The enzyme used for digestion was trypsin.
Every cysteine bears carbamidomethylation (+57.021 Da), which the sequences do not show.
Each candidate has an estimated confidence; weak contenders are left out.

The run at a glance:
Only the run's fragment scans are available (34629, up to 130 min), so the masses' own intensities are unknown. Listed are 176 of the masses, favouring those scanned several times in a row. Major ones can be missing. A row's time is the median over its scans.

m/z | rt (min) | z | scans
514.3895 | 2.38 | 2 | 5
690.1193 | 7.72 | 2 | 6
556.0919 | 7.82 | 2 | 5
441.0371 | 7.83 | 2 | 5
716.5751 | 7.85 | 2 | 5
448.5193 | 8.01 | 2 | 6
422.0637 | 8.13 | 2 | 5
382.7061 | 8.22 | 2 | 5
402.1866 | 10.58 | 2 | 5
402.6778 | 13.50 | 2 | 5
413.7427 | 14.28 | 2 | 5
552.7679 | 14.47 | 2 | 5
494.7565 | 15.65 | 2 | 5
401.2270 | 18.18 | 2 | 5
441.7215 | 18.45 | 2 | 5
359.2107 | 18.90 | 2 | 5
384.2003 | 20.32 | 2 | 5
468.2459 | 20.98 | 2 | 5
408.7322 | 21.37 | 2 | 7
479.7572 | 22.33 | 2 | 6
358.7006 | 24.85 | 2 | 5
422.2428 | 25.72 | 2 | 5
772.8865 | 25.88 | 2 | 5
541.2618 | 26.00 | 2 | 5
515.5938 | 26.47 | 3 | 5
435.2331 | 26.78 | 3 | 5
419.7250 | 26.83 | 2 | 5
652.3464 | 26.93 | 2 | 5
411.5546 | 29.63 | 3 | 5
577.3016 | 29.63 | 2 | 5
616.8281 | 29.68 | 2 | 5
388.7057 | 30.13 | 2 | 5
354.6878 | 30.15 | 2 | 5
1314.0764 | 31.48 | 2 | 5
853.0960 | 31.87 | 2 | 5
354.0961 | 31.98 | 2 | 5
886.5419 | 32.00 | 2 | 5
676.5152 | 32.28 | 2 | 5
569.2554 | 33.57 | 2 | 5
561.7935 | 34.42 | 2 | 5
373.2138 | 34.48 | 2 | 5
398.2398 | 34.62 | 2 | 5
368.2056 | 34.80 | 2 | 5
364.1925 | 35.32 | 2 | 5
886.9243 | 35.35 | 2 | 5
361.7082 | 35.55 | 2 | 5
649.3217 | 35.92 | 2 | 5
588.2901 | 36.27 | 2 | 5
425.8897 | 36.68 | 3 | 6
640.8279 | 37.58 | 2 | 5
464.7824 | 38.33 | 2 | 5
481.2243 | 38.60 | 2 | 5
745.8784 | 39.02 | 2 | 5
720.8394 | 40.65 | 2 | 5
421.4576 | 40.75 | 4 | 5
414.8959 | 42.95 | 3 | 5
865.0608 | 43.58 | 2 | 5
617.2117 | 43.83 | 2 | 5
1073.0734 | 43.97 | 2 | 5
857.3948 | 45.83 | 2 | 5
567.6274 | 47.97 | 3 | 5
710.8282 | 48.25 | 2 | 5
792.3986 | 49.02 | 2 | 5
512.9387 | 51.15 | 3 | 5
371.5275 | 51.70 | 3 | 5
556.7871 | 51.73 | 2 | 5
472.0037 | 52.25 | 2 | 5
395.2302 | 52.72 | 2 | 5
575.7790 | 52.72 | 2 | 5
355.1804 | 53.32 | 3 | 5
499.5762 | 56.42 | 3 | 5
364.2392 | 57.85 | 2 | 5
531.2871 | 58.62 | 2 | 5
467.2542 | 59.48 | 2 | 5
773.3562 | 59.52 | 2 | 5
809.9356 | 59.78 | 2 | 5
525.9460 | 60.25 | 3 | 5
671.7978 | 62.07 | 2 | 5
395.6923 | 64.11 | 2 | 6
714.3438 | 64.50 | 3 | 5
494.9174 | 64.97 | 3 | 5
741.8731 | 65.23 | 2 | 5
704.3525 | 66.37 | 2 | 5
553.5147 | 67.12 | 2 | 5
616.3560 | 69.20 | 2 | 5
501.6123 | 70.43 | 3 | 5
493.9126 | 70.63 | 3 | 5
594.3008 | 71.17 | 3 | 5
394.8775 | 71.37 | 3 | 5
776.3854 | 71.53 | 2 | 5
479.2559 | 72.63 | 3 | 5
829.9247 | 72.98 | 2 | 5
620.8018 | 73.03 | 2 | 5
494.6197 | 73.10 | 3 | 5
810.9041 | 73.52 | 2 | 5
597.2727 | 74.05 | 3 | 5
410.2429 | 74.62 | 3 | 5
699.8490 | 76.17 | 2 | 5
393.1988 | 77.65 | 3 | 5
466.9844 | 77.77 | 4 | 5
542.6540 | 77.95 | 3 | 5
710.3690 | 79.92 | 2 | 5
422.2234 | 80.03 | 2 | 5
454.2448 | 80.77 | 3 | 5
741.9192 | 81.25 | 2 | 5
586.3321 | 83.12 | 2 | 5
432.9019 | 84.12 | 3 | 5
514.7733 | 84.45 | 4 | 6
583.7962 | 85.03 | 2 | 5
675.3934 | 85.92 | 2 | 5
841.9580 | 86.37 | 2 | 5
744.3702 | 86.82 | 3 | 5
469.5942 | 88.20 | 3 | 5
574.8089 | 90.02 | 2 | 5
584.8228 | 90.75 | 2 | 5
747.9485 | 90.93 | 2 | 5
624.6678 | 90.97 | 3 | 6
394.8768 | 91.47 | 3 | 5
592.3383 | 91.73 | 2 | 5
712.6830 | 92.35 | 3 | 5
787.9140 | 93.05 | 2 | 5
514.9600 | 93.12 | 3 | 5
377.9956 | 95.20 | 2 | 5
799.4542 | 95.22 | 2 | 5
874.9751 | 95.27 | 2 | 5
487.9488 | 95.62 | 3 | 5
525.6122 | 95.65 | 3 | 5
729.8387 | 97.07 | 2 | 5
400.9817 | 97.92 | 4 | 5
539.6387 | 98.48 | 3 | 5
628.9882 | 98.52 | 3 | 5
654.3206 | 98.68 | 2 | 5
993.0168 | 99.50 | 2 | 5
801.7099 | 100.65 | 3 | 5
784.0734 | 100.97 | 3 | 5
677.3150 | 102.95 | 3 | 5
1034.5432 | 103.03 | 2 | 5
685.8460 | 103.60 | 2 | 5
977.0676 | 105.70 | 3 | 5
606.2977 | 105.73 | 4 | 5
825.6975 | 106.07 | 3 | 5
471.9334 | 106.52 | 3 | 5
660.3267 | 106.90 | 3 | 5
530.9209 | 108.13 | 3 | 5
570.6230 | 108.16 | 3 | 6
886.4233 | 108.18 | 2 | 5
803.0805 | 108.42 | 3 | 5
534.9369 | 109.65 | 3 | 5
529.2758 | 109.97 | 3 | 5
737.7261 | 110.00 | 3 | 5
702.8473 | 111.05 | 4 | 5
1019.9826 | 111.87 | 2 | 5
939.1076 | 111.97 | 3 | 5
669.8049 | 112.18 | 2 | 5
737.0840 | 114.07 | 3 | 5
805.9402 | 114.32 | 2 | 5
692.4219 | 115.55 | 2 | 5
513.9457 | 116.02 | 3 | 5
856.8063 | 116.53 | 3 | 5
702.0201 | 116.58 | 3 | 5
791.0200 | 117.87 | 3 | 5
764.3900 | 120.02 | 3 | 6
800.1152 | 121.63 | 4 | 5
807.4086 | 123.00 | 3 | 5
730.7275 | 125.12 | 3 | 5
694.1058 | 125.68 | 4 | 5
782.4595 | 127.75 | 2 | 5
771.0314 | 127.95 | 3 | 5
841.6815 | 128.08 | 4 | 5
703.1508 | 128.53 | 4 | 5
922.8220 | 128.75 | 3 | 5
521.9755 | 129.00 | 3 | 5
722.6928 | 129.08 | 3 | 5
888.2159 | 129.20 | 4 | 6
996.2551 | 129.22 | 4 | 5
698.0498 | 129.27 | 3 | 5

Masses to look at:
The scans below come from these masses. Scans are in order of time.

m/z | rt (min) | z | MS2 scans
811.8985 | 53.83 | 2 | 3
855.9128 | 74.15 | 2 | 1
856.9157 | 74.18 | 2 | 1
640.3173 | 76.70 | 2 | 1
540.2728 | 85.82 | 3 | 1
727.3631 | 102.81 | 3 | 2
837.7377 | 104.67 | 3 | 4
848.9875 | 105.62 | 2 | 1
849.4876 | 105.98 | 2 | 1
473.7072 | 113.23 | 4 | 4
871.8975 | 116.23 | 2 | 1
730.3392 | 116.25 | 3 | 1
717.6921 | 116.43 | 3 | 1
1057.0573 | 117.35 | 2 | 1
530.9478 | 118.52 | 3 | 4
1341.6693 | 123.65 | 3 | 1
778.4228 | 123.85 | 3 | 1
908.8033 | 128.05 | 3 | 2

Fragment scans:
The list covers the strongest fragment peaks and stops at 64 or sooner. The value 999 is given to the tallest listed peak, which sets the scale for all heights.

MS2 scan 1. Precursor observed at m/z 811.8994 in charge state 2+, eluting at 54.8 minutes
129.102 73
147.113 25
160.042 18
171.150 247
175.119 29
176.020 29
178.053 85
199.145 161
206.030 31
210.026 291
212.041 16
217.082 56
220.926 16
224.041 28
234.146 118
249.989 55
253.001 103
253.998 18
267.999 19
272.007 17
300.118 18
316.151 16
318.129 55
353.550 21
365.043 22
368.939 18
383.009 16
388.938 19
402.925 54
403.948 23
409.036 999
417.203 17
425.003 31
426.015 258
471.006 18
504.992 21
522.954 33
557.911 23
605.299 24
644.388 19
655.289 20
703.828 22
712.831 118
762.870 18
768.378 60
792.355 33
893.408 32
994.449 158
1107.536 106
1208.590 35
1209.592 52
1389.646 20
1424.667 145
Proposed peptides:
1. VVSETITTHEYESK (99%)
Annotated peaks: 129.102 -> y1-18 | 147.113 -> y1 | 171.150 -> a2 | 199.145 -> b2 | 234.146 -> y2 | 300.118 -> int. SET-18 | 316.151 -> int. VSE | 318.129 -> int. SET | 655.289 -> y5 | 703.828 -> y12-18(2+) | 712.831 -> y12(2+) | 792.355 -> y6 | 893.408 -> y7 | 994.449 -> y8 | 1107.536 -> y9 | 1208.590 -> y10 | 1389.646 -> b12 | 1424.667 -> y12

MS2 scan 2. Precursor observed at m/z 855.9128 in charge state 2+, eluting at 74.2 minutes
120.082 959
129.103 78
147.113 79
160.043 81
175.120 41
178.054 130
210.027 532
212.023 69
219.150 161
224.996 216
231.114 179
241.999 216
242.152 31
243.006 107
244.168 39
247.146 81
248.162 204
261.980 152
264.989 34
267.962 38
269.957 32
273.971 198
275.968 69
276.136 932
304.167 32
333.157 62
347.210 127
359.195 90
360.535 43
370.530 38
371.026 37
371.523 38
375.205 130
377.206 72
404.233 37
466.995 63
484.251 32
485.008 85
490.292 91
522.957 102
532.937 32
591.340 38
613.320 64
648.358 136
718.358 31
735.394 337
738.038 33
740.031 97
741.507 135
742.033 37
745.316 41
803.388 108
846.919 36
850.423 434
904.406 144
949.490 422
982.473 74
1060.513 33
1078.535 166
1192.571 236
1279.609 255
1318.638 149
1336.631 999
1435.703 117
Proposed peptides:
1. GAFVGSNEVDSGTLETK (99%)
Annotated peaks: 120.082 -> imm. F | 129.103 -> y1-18 | 147.113 -> y1 | 219.150 -> int. FV-28 | 247.146 -> int. FV | 248.162 -> y2 | 276.136 -> b3 | 304.167 -> int. FVG | 347.210 -> a4 | 359.195 -> y3-18 | 375.205 -> b4 | 377.206 -> y3 | 490.292 -> y4 | 591.340 -> y5 | 648.358 -> y6 | 718.358 -> y14(2+) | 735.394 -> y7 | 745.316 -> b8-17 | 846.919 -> p-18(2+) | 850.423 -> y8 | 949.490 -> y9 | 1060.513 -> y10-18 | 1078.535 -> y10 | 1192.571 -> y11 | 1279.609 -> y12 | 1336.631 -> y13 | 1435.703 -> y14

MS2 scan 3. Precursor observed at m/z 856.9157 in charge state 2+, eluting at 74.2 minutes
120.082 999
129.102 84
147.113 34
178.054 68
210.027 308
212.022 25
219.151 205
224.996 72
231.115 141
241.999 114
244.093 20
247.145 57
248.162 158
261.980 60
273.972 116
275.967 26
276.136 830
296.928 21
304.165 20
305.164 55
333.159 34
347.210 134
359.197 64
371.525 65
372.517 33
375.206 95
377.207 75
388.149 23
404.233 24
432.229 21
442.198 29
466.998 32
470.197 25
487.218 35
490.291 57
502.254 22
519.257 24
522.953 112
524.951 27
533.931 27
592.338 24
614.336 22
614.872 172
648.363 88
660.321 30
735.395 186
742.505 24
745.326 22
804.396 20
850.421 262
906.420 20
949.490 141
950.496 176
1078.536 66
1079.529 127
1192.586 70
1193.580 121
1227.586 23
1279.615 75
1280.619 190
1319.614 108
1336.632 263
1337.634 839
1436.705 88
Proposed peptides:
1. GAFVGSNEVDSGTLETK selected as M+2 (99%)
Annotated peaks: 120.082 -> imm. F | 129.102 -> y1-18 | 147.113 -> y1 | 219.151 -> int. FV-28 | 244.093 -> int. NE | 247.145 -> int. FV | 248.162 -> y2 | 276.136 -> b3 | 304.165 -> int. FVG | 347.210 -> a4 | 359.197 -> y3-18 | 375.206 -> b4 | 377.207 -> y3 | 388.149 -> int. GSNE | 404.233 -> a5 | 432.229 -> b5 | 490.291 -> y4 | 519.257 -> b6 | 648.363 -> y6 | 735.395 -> y7 | 745.326 -> b8-17 | 850.421 -> y8 | 949.490 -> y9 | 950.496 -> y9+i | 1078.536 -> y10 | 1192.586 -> y11 | 1193.580 -> y11+i | 1279.615 -> y12 | 1280.619 -> y12+i | 1319.614 -> y13-17 | 1336.632 -> y13 | 1337.634 -> y13+i

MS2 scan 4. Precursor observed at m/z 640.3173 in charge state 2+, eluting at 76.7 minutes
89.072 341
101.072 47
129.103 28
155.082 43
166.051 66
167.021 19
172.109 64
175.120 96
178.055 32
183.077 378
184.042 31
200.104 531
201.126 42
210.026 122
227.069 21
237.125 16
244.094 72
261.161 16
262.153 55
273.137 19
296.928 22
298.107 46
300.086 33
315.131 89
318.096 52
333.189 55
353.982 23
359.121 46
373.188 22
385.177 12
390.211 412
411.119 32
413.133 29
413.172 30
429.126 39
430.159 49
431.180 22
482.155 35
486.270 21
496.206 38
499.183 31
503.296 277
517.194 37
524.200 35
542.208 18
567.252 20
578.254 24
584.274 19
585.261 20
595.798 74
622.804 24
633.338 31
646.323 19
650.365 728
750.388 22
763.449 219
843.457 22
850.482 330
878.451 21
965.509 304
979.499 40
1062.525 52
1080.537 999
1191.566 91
Proposed peptides:
1. AQDDSIFIGASR (99%)
Annotated peaks: 101.072 -> imm. Q | 172.109 -> a2 | 175.120 -> y1 | 183.077 -> b2-17 | 200.104 -> b2 | 201.126 -> int. SI | 244.094 -> int. QD | 261.161 -> int. IF | 262.153 -> y2 | 298.107 -> b3-17 | 300.086 -> int. DDS-18 | 315.131 -> b3 | 318.096 -> int. DDS | 333.189 -> y3 | 359.121 -> int. QDD | 373.188 -> y4-17 | 390.211 -> y4 | 413.133 -> b4-17 | 430.159 -> b4 | 431.180 -> int. DDSI | 486.270 -> y5-17 | 499.183 -> b5-18 | 503.296 -> y5 | 517.194 -> b5 | 595.798 -> y11-18(2+) | 633.338 -> y6-17 | 650.365 -> y6 | 763.449 -> y7 | 850.482 -> y8 | 965.509 -> y9 | 1062.525 -> y10-18 | 1080.537 -> y10 | 1191.566 -> y11-17

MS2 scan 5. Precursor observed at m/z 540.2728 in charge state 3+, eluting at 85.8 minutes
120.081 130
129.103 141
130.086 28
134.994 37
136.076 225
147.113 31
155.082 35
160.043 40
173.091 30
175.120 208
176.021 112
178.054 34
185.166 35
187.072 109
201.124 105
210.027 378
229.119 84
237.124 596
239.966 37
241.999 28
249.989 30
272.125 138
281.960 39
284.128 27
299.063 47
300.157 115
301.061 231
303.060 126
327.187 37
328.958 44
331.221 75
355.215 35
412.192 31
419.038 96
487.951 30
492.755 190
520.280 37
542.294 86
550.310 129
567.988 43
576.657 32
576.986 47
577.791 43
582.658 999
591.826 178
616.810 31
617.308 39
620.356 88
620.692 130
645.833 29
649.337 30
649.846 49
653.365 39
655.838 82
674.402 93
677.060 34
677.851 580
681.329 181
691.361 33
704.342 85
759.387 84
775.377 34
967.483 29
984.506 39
Proposed peptides:
1. TYGDVVPSPWADRR (95%)
Annotated peaks: 136.076 -> imm. Y | 175.120 -> y1 | 237.124 -> a2 | 272.125 -> int. GDV | 331.221 -> y2 | 492.755 -> y8(2+) | 542.294 -> y9(2+) | 591.826 -> y10(2+) | 649.337 -> y11(2+) | 677.851 -> y12(2+) | 759.387 -> y13(2+) | 967.483 -> y8-17 | 984.506 -> y8

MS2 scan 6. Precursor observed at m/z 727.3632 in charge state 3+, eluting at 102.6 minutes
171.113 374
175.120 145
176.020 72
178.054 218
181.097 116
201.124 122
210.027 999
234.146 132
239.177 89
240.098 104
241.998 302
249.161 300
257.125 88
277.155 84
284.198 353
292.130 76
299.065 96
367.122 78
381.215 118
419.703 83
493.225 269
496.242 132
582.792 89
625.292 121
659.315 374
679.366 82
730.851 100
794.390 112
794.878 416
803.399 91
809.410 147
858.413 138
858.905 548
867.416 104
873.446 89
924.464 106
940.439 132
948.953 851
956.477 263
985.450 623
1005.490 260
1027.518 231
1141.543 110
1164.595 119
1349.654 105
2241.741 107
Proposed peptides:
1. GLIYQQQGQHAFAIEDFSK (70%)
2. GLIYQQQGQHAFALEDFSK (30%)
Annotated peaks, taking the likeliest candidate: 171.113 -> b2 | 234.146 -> y2 | 249.161 -> int. IY-28 | 257.125 -> int. QQ | 277.155 -> int. IY | 284.198 -> b3 | 292.130 -> int. YQ | 381.215 -> y3 | 496.242 -> y4 | 582.792 -> y10(2+) | 625.292 -> y5 | 730.851 -> y13-17(2+) | 794.390 -> y14-18(2+) | 794.878 -> y14-17(2+) | 809.410 -> y7 | 858.413 -> y15-18(2+) | 858.905 -> y15-17(2+) | 867.416 -> y15(2+) | 940.439 -> y16-17(2+) | 948.953 -> y16(2+) | 956.477 -> y8 | 1005.490 -> y17(2+) | 1027.518 -> y9 | 1349.654 -> y12

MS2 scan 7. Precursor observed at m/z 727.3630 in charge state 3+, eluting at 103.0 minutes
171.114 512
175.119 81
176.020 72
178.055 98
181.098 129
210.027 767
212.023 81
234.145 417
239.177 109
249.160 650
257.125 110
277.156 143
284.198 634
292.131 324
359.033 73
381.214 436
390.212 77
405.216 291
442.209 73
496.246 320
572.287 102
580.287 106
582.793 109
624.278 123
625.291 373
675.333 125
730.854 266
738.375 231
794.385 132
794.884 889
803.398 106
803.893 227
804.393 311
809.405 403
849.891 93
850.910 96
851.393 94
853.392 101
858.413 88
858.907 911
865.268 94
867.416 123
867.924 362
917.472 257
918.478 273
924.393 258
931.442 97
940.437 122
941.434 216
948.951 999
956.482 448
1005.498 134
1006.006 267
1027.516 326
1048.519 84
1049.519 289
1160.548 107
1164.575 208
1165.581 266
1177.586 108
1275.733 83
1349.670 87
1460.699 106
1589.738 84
Proposed peptides:
1. GLIYQQQGQHAFAIEDFSK (70%)
2. GLIYQQQGQHAFALEDFSK (30%)
Annotated peaks, taking the likeliest candidate: 171.114 -> b2 | 234.145 -> y2 | 249.160 -> int. IY-28 | 257.125 -> int. QQ | 277.156 -> int. IY | 284.198 -> b3 | 292.131 -> int. YQ | 381.214 -> y3 | 405.216 -> y7(2+) | 442.209 -> int. QQQG | 496.246 -> y4 | 582.793 -> y10(2+) | 625.291 -> y5 | 675.333 -> y12(2+) | 730.854 -> y13-17(2+) | 738.375 -> y6 | 794.385 -> y14-18(2+) | 794.884 -> y14-17(2+) | 803.398 -> y14(2+) | 809.405 -> y7 | 858.413 -> y15-18(2+) | 858.907 -> y15-17(2+) | 867.416 -> y15(2+) | 940.437 -> y16-17(2+) | 948.951 -> y16(2+) | 956.482 -> y8 | 1005.498 -> y17(2+) | 1006.006 -> y17(2+)+i | 1027.516 -> y9 | 1164.575 -> y10 | 1165.581 -> y10+i | 1349.670 -> y12 | 1460.699 -> y13-17

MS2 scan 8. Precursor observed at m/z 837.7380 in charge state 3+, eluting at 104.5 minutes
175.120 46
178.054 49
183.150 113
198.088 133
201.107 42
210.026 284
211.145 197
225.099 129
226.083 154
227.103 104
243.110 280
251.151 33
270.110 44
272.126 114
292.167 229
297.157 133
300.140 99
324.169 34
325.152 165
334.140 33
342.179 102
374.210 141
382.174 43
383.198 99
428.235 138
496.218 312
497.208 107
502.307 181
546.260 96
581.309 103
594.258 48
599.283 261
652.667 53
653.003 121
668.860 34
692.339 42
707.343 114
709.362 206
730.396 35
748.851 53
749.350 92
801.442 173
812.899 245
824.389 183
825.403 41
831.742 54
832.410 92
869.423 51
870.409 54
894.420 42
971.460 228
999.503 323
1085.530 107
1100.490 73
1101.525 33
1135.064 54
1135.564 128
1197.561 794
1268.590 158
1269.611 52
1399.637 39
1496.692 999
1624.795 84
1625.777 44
Proposed peptides:
1. QNVGDPLYKPMAPEFDQSTAFR (99%)
Annotated peaks: 175.120 -> y1 | 183.150 -> int. PL-28 | 211.145 -> int. PL | 225.099 -> b2-18 | 226.083 -> b2-17 | 227.103 -> int. PE | 243.110 -> b2 | 270.110 -> int. GDP | 272.126 -> int. VGD | 292.167 -> int. YK | 300.140 -> int. PMA | 324.169 -> b3-18 | 325.152 -> b3-17 | 342.179 -> b3 | 374.210 -> int. PLY | 382.174 -> b4-17 | 383.198 -> int. GDPL | 428.235 -> int. KPMA | 496.218 -> b5-18 | 497.208 -> b5-17 | 502.307 -> int. PLYK | 581.309 -> y5 | 594.258 -> b6-17 | 599.283 -> y10(2+) | 692.339 -> y6-17 | 707.343 -> b7-17 | 709.362 -> y6 | 730.396 -> int. PLYKPM | 748.851 -> y13(2+) | 749.350 -> y13(2+)+i | 812.899 -> y14(2+) | 824.389 -> y7 | 831.742 -> p-18(3+) | 869.423 -> b8-18 | 870.409 -> b8-17 | 894.420 -> y15(2+) | 971.460 -> y8 | 999.503 -> y17(2+) | 1085.530 -> y19(2+) | 1100.490 -> y9 | 1135.064 -> y20(2+) | 1135.564 -> y20(2+)+i | 1197.561 -> y10 | 1268.590 -> y11 | 1399.637 -> y12 | 1496.692 -> y13 | 1624.795 -> y14

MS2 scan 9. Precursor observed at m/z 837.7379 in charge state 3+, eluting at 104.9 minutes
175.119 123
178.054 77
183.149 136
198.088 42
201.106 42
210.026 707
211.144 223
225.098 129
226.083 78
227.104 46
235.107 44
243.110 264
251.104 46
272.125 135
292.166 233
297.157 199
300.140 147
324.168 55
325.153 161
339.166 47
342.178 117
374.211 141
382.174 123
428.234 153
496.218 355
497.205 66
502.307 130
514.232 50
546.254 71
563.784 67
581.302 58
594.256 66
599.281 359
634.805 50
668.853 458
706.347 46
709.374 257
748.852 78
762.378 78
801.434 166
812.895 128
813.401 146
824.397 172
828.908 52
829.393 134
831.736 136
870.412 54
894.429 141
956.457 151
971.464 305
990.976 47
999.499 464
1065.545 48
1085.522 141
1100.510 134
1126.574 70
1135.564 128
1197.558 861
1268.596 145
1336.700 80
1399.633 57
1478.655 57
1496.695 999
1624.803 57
The same precursor as scan 8 and at about the same time. The peaks in common include that scan's y12, y13, y13(2+), y14, y14(2+), y15(2+), y17(2+) and y19(2+).
Proposed peptides:
1. QNVGDPLYKPMAPEFDQSTAFR (99%)
Annotated peaks: 175.119 -> y1 | 183.149 -> int. PL-28 | 211.144 -> int. PL | 225.098 -> b2-18 | 226.083 -> b2-17 | 227.104 -> int. PE | 243.110 -> b2 | 272.125 -> int. VGD | 292.166 -> int. YK | 300.140 -> int. PMA | 324.168 -> b3-18 | 325.153 -> b3-17 | 342.178 -> b3 | 374.211 -> int. PLY | 382.174 -> b4-17 | 428.234 -> int. KPMA | 496.218 -> b5-18 | 497.205 -> b5-17 | 502.307 -> int. PLYK | 514.232 -> b5 | 581.302 -> y5 | 594.256 -> b6-17 | 599.281 -> y10(2+) | 634.805 -> y11(2+) | 706.347 -> b13(2+) | 709.374 -> y6 | 748.852 -> y13(2+) | 762.378 -> b14-17(2+) | 812.895 -> y14(2+) | 813.401 -> y14(2+)+i | 824.397 -> y7 | 831.736 -> p-18(3+) | 870.412 -> b8-17 | 894.429 -> y15(2+) | 971.464 -> y8 | 990.976 -> y17-17(2+) | 999.499 -> y17(2+) | 1085.522 -> y19(2+) | 1100.510 -> y9 | 1197.558 -> y10 | 1268.596 -> y11 | 1399.633 -> y12 | 1478.655 -> y13-18 | 1496.695 -> y13 | 1624.803 -> y14

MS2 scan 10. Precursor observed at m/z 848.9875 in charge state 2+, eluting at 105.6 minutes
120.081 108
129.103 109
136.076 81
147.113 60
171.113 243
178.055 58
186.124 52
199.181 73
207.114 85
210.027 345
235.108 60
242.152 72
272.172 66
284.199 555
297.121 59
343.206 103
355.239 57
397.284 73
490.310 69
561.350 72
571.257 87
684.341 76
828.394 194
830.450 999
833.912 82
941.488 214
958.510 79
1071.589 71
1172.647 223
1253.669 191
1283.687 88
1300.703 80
Proposed peptides:
1. AVLLQTLQPGDAVMIK (99%)
Annotated peaks: 129.103 -> y1-18 | 147.113 -> y1 | 171.113 -> b2 | 242.152 -> int. LQ | 284.199 -> b3 | 355.239 -> int. LLQ | 397.284 -> b4 | 490.310 -> y4 | 561.350 -> y5 | 571.257 -> int. PGDAVM | 830.450 -> y8 | 941.488 -> y9-17 | 958.510 -> y9 | 1071.589 -> y10 | 1172.647 -> y11 | 1283.687 -> y12-17 | 1300.703 -> y12

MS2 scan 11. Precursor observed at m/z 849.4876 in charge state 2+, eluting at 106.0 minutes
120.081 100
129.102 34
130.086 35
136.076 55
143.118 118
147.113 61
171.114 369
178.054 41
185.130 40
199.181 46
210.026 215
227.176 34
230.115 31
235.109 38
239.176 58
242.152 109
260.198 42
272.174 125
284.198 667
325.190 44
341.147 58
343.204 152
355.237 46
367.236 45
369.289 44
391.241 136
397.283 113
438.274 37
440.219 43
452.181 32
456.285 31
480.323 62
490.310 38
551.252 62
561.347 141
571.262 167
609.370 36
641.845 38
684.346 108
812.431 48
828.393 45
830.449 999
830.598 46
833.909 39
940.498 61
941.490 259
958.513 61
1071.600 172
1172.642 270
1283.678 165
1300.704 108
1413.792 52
Proposed peptides:
1. AVLLQTLQPGDAVMIK selected as M+1 (99%)
Annotated peaks: 129.102 -> y1-18 | 130.086 -> y1-17 | 143.118 -> a2 | 147.113 -> y1 | 171.114 -> b2 | 199.181 -> int. LL-28 | 227.176 -> int. LL | 230.115 -> int. QT | 242.152 -> int. LQ | 260.198 -> y2 | 284.198 -> b3 | 341.147 -> int. PGDA | 355.237 -> int. LLQ | 369.289 -> a4 | 391.241 -> y3 | 397.283 -> b4 | 440.219 -> int. PGDAV | 456.285 -> int. LLQT | 490.310 -> y4 | 561.347 -> y5 | 571.262 -> int. PGDAVM | 609.370 -> b6-17 | 641.845 -> y12-18(2+) | 812.431 -> y8-18 | 830.449 -> y8 | 940.498 -> y9-18 | 941.490 -> y9-17 | 958.513 -> y9 | 1071.600 -> y10 | 1172.642 -> y11 | 1283.678 -> y12-17 | 1300.704 -> y12 | 1413.792 -> y13

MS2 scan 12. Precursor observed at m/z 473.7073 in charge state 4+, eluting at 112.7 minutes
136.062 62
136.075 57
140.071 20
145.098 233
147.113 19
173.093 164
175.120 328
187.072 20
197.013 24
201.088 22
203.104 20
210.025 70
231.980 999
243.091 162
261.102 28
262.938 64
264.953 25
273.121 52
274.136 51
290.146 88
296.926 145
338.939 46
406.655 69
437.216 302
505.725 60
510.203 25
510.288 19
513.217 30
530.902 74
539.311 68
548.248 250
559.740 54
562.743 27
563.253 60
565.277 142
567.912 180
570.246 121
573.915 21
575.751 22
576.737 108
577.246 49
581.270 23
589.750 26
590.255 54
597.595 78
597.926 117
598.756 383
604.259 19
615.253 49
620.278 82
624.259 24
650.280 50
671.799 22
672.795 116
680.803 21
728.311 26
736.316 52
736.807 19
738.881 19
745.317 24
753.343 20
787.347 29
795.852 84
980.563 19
Proposed peptides: no peptide assigned

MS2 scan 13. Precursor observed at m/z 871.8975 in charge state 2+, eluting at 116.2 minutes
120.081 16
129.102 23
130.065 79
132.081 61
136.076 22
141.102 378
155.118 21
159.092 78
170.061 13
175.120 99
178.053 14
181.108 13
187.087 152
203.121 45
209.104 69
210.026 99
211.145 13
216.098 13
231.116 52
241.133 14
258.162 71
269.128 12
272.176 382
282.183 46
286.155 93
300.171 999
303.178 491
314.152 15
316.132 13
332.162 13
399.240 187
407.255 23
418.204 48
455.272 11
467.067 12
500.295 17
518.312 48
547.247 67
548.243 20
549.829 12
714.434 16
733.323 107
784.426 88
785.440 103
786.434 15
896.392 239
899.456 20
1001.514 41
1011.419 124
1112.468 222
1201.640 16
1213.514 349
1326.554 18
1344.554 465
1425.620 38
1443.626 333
Proposed peptides:
1. LWVMTTDYWEDQR (99%)
Annotated peaks: 136.076 -> imm. Y | 159.092 -> imm. W | 175.120 -> y1 | 203.121 -> int. VM-28 | 231.116 -> int. VM | 272.176 -> a2 | 286.155 -> y2-17 | 300.171 -> b2 | 303.178 -> y2 | 314.152 -> int. VMT-18 | 316.132 -> int. WE | 332.162 -> int. VMT | 399.240 -> b3 | 418.204 -> y3 | 547.247 -> y4 | 733.323 -> y5 | 896.392 -> y6 | 1011.419 -> y7 | 1112.468 -> y8 | 1213.514 -> y9 | 1326.554 -> y10-18 | 1344.554 -> y10 | 1425.620 -> y11-18 | 1443.626 -> y11

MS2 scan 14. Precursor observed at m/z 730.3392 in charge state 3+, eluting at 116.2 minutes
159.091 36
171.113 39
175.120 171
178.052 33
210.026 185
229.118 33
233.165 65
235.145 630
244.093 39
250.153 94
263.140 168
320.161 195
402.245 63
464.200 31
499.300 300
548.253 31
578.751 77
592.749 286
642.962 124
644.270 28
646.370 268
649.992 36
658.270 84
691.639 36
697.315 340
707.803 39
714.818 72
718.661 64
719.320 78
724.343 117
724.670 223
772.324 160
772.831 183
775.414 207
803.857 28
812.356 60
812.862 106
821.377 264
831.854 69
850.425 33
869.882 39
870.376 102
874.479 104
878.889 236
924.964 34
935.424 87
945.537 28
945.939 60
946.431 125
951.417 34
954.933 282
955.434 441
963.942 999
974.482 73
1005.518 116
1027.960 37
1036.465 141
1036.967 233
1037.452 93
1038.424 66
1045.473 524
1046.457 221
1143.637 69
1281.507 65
Proposed peptides:
1. VYGLDNVQAGEMVEFPGGIR + a calcium ion in place of two protons (+37.947 Da) (site open) (90%)
Annotated peaks: 171.113 -> int. GL | 175.120 -> y1 | 229.118 -> int. LD | 235.145 -> a2 | 250.153 -> y5(2+) | 263.140 -> b2 | 320.161 -> b3 | 402.245 -> y4 | 499.300 -> y5 | 642.962 -> y18(3+) | 646.370 -> y6 | 697.315 -> y19(3+) | 714.818 -> y13(2+) | 724.343 -> p-18(3+) | 724.670 -> p-17(3+) | 775.414 -> y7 | 812.862 -> y15-17(2+) | 821.377 -> y15(2+) | 869.882 -> y16-18(2+) | 870.376 -> y16-17(2+) | 874.479 -> y8 | 878.889 -> y16(2+) | 935.424 -> y17(2+) | 954.933 -> y18-18(2+) | 955.434 -> y18-17(2+) | 963.942 -> y18(2+) | 1005.518 -> y9 | 1036.465 -> y19-18(2+) | 1036.967 -> y19-17(2+) | 1045.473 -> y19(2+)

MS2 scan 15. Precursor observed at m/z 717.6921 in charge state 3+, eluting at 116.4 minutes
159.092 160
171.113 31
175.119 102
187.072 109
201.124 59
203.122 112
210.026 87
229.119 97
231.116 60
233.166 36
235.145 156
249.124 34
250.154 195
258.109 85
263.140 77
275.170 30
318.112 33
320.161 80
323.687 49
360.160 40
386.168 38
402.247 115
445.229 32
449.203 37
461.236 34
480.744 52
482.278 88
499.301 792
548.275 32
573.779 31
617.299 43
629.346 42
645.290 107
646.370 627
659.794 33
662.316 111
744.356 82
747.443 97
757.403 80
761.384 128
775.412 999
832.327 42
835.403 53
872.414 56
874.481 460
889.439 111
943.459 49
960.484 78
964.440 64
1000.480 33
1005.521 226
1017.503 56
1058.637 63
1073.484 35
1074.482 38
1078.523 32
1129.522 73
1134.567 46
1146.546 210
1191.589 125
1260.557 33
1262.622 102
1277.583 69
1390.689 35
Compared with scan 14, this peptide measures about 37.94 Da lighter. Shared peaks include scan 14's y1, y4, y5, y5(2+), y6, y7, y8 and y9.
Proposed peptides:
1. VYGLDNVQAGEMVEFPGGIR (99%)
Annotated peaks: 171.113 -> int. GL | 175.119 -> y1 | 187.072 -> int. GE | 203.122 -> int. MV-28 | 231.116 -> int. MV | 235.145 -> a2 | 250.154 -> y5(2+) | 258.109 -> int. AGE | 263.140 -> b2 | 318.112 -> int. GEM | 320.161 -> b3 | 323.687 -> y6(2+) | 360.160 -> int. EMV | 386.168 -> int. QAGE | 402.247 -> y4 | 449.203 -> int. YGLD | 482.278 -> y5-17 | 499.301 -> y5 | 548.275 -> b5 | 629.346 -> y6-17 | 645.290 -> b6-17 | 646.370 -> y6 | 662.316 -> b6 | 744.356 -> b7-17 | 757.403 -> y7-18 | 761.384 -> b7 | 775.412 -> y7 | 872.414 -> b8-17 | 874.481 -> y8 | 889.439 -> b8 | 943.459 -> b9-17 | 960.484 -> b9 | 1000.480 -> b10-17 | 1005.521 -> y9 | 1017.503 -> b10 | 1129.522 -> b11-17 | 1134.567 -> y10 | 1146.546 -> b11 | 1191.589 -> y11 | 1260.557 -> b12-17 | 1262.622 -> y12 | 1277.583 -> b12 | 1390.689 -> y13
Another precursor seems to contribute: IDGDSESQVAAIETCIADGAK/3 at m/z 717.34, with 229.119 -> b2 | 275.170 -> y3 | 461.236 -> y5 | 835.403 -> y8 | 964.440 -> y9 | 1073.484 -> b11

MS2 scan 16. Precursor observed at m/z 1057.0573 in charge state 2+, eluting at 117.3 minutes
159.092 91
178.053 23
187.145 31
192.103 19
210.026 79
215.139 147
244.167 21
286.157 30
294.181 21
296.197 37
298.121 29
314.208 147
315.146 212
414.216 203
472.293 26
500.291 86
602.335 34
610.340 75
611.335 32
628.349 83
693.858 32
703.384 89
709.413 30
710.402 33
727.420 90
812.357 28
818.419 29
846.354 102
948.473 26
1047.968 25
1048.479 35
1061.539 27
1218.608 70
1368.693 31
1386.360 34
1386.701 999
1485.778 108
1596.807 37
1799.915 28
Proposed peptides:
1. TLVWQVPAGTLEDTGPLGMK (90%)
Annotated peaks: 159.092 -> imm. W | 187.145 -> a2 | 215.139 -> b2 | 286.157 -> int. VW | 296.197 -> b3-18 | 314.208 -> b3 | 315.146 -> int. WQ | 414.216 -> int. VWQ | 472.293 -> a4 | 500.291 -> b4 | 602.335 -> y6 | 610.340 -> b5-18 | 628.349 -> b5 | 693.858 -> y14(2+) | 703.384 -> y7 | 709.413 -> b6-18 | 710.402 -> b6-17 | 727.420 -> b6 | 818.419 -> y8 | 1218.608 -> y12 | 1368.693 -> y14-18 | 1386.701 -> y14 | 1485.778 -> y15 | 1596.807 -> y16-17 | 1799.915 -> y17

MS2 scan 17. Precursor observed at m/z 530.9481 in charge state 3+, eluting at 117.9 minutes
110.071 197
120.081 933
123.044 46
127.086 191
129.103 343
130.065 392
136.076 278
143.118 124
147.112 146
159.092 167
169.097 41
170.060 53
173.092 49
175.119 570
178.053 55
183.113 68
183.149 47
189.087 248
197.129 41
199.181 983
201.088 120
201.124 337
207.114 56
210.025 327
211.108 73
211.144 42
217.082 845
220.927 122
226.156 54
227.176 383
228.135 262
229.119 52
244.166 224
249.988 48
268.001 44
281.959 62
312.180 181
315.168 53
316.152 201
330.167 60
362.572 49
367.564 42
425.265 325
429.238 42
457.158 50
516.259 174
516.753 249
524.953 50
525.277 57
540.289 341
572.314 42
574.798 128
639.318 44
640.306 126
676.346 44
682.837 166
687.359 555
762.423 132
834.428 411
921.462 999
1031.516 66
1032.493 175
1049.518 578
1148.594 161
Proposed peptides:
1. ILSEVQSFFDIHR (99%)
Annotated peaks: 110.071 -> imm. H | 120.081 -> imm. F | 175.119 -> y1 | 183.113 -> int. LS-18 | 189.087 -> int. SE-28 | 199.181 -> a2 | 201.124 -> int. LS | 211.108 -> int. EV-18 | 217.082 -> int. SE | 227.176 -> b2 | 228.135 -> int. VQ | 229.119 -> int. EV | 312.180 -> y2 | 315.168 -> int. VQS | 316.152 -> int. SEV | 330.167 -> int. LSE | 425.265 -> y3 | 429.238 -> int. LSEV | 516.259 -> y8-18(2+) | 516.753 -> y8-17(2+) | 525.277 -> p-17(3+) | 540.289 -> y4 | 574.798 -> y9(2+) | 639.318 -> y10(2+) | 682.837 -> y11(2+) | 687.359 -> y5 | 834.428 -> y6 | 921.462 -> y7 | 1031.516 -> y8-18 | 1032.493 -> y8-17 | 1049.518 -> y8 | 1148.594 -> y9

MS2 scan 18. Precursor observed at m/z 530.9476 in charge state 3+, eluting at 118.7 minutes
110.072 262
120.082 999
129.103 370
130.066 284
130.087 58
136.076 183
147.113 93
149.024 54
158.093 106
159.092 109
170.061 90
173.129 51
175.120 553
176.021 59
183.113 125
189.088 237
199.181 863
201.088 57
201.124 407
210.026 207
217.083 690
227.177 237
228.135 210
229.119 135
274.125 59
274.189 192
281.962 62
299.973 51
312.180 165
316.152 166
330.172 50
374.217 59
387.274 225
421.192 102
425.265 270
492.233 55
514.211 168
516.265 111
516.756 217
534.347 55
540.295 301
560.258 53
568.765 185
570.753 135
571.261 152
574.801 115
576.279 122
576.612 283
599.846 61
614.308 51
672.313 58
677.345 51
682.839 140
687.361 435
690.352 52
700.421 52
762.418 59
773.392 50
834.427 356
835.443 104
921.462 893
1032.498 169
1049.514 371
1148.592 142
Same precursor as scan 17. Recurring here: that scan's y4, y5, y6, y7, y8, y9, y9(2+) and y11(2+).
Proposed peptides:
1. ILSEVQSFFDIHR (99%)
Annotated peaks: 110.072 -> imm. H | 120.082 -> imm. F | 158.093 -> y1-17 | 173.129 -> int. LS-28 | 175.120 -> y1 | 183.113 -> int. LS-18 | 189.088 -> int. SE-28 | 199.181 -> a2 | 201.124 -> int. LS | 217.083 -> int. SE | 227.177 -> b2 | 228.135 -> int. VQ | 229.119 -> int. EV | 312.180 -> y2 | 316.152 -> int. SEV | 425.265 -> y3 | 516.265 -> y8-18(2+) | 516.756 -> y8-17(2+) | 540.295 -> y4 | 574.801 -> y9(2+) | 682.839 -> y11(2+) | 687.361 -> y5 | 834.427 -> y6 | 921.462 -> y7 | 1032.498 -> y8-17 | 1049.514 -> y8 | 1148.592 -> y9

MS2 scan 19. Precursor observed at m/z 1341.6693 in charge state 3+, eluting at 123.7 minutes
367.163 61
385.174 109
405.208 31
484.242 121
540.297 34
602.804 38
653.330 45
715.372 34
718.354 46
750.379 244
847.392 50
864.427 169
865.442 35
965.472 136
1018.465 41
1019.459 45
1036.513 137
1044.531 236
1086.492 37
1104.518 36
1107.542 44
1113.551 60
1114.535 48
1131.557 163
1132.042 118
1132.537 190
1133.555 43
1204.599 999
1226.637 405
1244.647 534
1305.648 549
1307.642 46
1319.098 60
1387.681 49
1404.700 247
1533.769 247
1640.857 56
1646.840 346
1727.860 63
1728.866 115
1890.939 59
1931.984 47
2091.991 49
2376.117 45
Proposed peptides: unknown

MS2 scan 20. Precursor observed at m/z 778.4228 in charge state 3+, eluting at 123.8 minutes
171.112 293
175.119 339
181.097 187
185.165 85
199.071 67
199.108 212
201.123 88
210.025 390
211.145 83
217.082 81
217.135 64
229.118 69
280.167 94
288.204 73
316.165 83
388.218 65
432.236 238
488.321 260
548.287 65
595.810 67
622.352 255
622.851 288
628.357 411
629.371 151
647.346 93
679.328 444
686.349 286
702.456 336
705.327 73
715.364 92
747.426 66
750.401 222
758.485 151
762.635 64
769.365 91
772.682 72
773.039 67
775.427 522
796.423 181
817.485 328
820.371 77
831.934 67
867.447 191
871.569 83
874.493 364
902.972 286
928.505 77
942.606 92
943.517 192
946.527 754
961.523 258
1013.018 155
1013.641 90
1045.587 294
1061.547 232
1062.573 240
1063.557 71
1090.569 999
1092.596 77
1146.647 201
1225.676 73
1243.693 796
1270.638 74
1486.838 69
Proposed peptides:
1. RFQPVFVSEPTVEDTISILR (99%)
Annotated peaks: 171.112 -> int. PT-28 | 175.119 -> y1 | 181.097 -> int. PT-18 | 199.071 -> int. SE-18 | 199.108 -> int. PT | 201.123 -> int. TV | 217.082 -> int. SE | 229.118 -> int. VE | 288.204 -> y2 | 388.218 -> b6(2+) | 432.236 -> b3 | 488.321 -> y4 | 622.352 -> y11(2+) | 622.851 -> y11(2+)+i | 628.357 -> b5 | 702.456 -> y6 | 775.427 -> b6 | 817.485 -> y7 | 874.493 -> b7 | 928.505 -> y8-18 | 943.517 -> b8-18 | 946.527 -> y8 | 961.523 -> b8 | 1045.587 -> y9 | 1062.573 -> a9 | 1090.569 -> b9 | 1146.647 -> y10 | 1225.676 -> y11-18 | 1243.693 -> y11 | 1270.638 -> b11-18

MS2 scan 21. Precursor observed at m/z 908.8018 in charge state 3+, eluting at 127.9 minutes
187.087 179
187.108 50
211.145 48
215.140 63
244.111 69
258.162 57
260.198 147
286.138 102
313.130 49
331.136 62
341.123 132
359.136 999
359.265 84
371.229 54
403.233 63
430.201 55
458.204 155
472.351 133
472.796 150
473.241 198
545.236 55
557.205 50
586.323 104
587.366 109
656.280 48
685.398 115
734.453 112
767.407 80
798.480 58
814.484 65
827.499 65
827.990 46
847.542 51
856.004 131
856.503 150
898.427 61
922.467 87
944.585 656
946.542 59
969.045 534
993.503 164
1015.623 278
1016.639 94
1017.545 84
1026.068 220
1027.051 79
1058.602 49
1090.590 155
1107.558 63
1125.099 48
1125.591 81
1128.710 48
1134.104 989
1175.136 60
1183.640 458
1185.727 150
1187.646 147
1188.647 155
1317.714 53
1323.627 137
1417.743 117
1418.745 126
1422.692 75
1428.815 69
Proposed peptides:
1. DGWVSENPEGPKDQGLAPLFDLVLK (99%)
Annotated peaks: 187.108 -> int. VS | 211.145 -> int. PL | 244.111 -> int. GW | 260.198 -> y2 | 341.123 -> b3-18 | 359.136 -> b3 | 359.265 -> y3 | 458.204 -> b4 | 472.351 -> y4 | 472.796 -> y8(2+) | 473.241 -> int. PLFD | 545.236 -> b5 | 586.323 -> int. PLFDL | 685.398 -> int. PLFDLV | 734.453 -> y6 | 856.004 -> y16(2+) | 856.503 -> y16(2+)+i | 944.585 -> y8 | 969.045 -> y18(2+) | 1015.623 -> y9 | 1017.545 -> y19-17(2+) | 1026.068 -> y19(2+) | 1090.590 -> y20(2+) | 1125.099 -> y21-18(2+) | 1125.591 -> y21-17(2+) | 1128.710 -> y10 | 1134.104 -> y21(2+) | 1175.136 -> y22-17(2+) | 1183.640 -> y22(2+) | 1185.727 -> y11 | 1428.815 -> y13
Another precursor seems to contribute: IDGITEEIMNIALGQAK/2 at m/z 908.48, with 403.233 -> y4 | 814.484 -> y8 | 1058.602 -> y10 | 1187.646 -> y11 | 1417.743 -> y13

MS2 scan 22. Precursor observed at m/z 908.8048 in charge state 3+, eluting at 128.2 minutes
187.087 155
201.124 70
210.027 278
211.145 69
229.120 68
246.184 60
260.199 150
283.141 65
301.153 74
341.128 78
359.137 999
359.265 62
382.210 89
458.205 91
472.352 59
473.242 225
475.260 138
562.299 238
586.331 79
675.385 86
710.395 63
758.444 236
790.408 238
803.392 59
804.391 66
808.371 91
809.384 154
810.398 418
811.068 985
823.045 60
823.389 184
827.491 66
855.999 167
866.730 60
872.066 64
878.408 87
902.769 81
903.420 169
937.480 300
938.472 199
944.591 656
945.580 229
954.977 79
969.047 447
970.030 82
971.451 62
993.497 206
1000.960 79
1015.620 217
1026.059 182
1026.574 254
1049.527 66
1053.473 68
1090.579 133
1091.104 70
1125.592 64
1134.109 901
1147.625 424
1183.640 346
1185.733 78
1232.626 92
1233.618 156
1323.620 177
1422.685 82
The same precursor as scan 21 and at about the same time. Recurring here: that scan's y9, y11, y16(2+), y18(2+), y19(2+), y20(2+), y21(2+) and y22(2+).
Proposed peptides:
1. DGWVSENPEGPKDQGLAPLFDLVLK (99%)
Annotated peaks: 260.199 -> y2 | 341.128 -> b3-18 | 359.137 -> b3 | 359.265 -> y3 | 458.205 -> b4 | 472.352 -> y4 | 473.242 -> int. PLFD | 475.260 -> int. FDLV | 827.491 -> y15(2+) | 855.999 -> y16(2+) | 944.591 -> y8 | 969.047 -> y18(2+) | 1015.620 -> y9 | 1026.059 -> y19(2+) | 1090.579 -> y20(2+) | 1125.592 -> y21-17(2+) | 1134.109 -> y21(2+) | 1183.640 -> y22(2+) | 1185.733 -> y11

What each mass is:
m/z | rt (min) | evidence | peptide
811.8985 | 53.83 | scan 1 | VVSETITTHEYESK
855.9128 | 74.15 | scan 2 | GAFVGSNEVDSGTLETK
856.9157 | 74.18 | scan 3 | GAFVGSNEVDSGTLETK selected as M+2
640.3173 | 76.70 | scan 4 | AQDDSIFIGASR
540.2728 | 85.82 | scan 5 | TYGDVVPSPWADRR
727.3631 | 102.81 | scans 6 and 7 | GLIYQQQGQHAFAIEDFSK (I or L uncertain)
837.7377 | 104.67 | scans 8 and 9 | QNVGDPLYKPMAPEFDQSTAFR
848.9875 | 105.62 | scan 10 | AVLLQTLQPGDAVMIK
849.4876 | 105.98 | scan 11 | AVLLQTLQPGDAVMIK selected as M+1
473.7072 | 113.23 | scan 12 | no label
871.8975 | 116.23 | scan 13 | LWVMTTDYWEDQR
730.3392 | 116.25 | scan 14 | VYGLDNVQAGEMVEFPGGIR, carrying a calcium ion in place of two protons (+37.947 Da) at an undetermined site
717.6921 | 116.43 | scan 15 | VYGLDNVQAGEMVEFPGGIR
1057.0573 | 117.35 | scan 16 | TLVWQVPAGTLEDTGPLGMK
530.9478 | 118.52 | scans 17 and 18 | ILSEVQSFFDIHR
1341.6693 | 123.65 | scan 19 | no label
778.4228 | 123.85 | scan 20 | RFQPVFVSEPTVEDTISILR
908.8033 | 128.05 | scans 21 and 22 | DGWVSENPEGPKDQGLAPLFDLVLK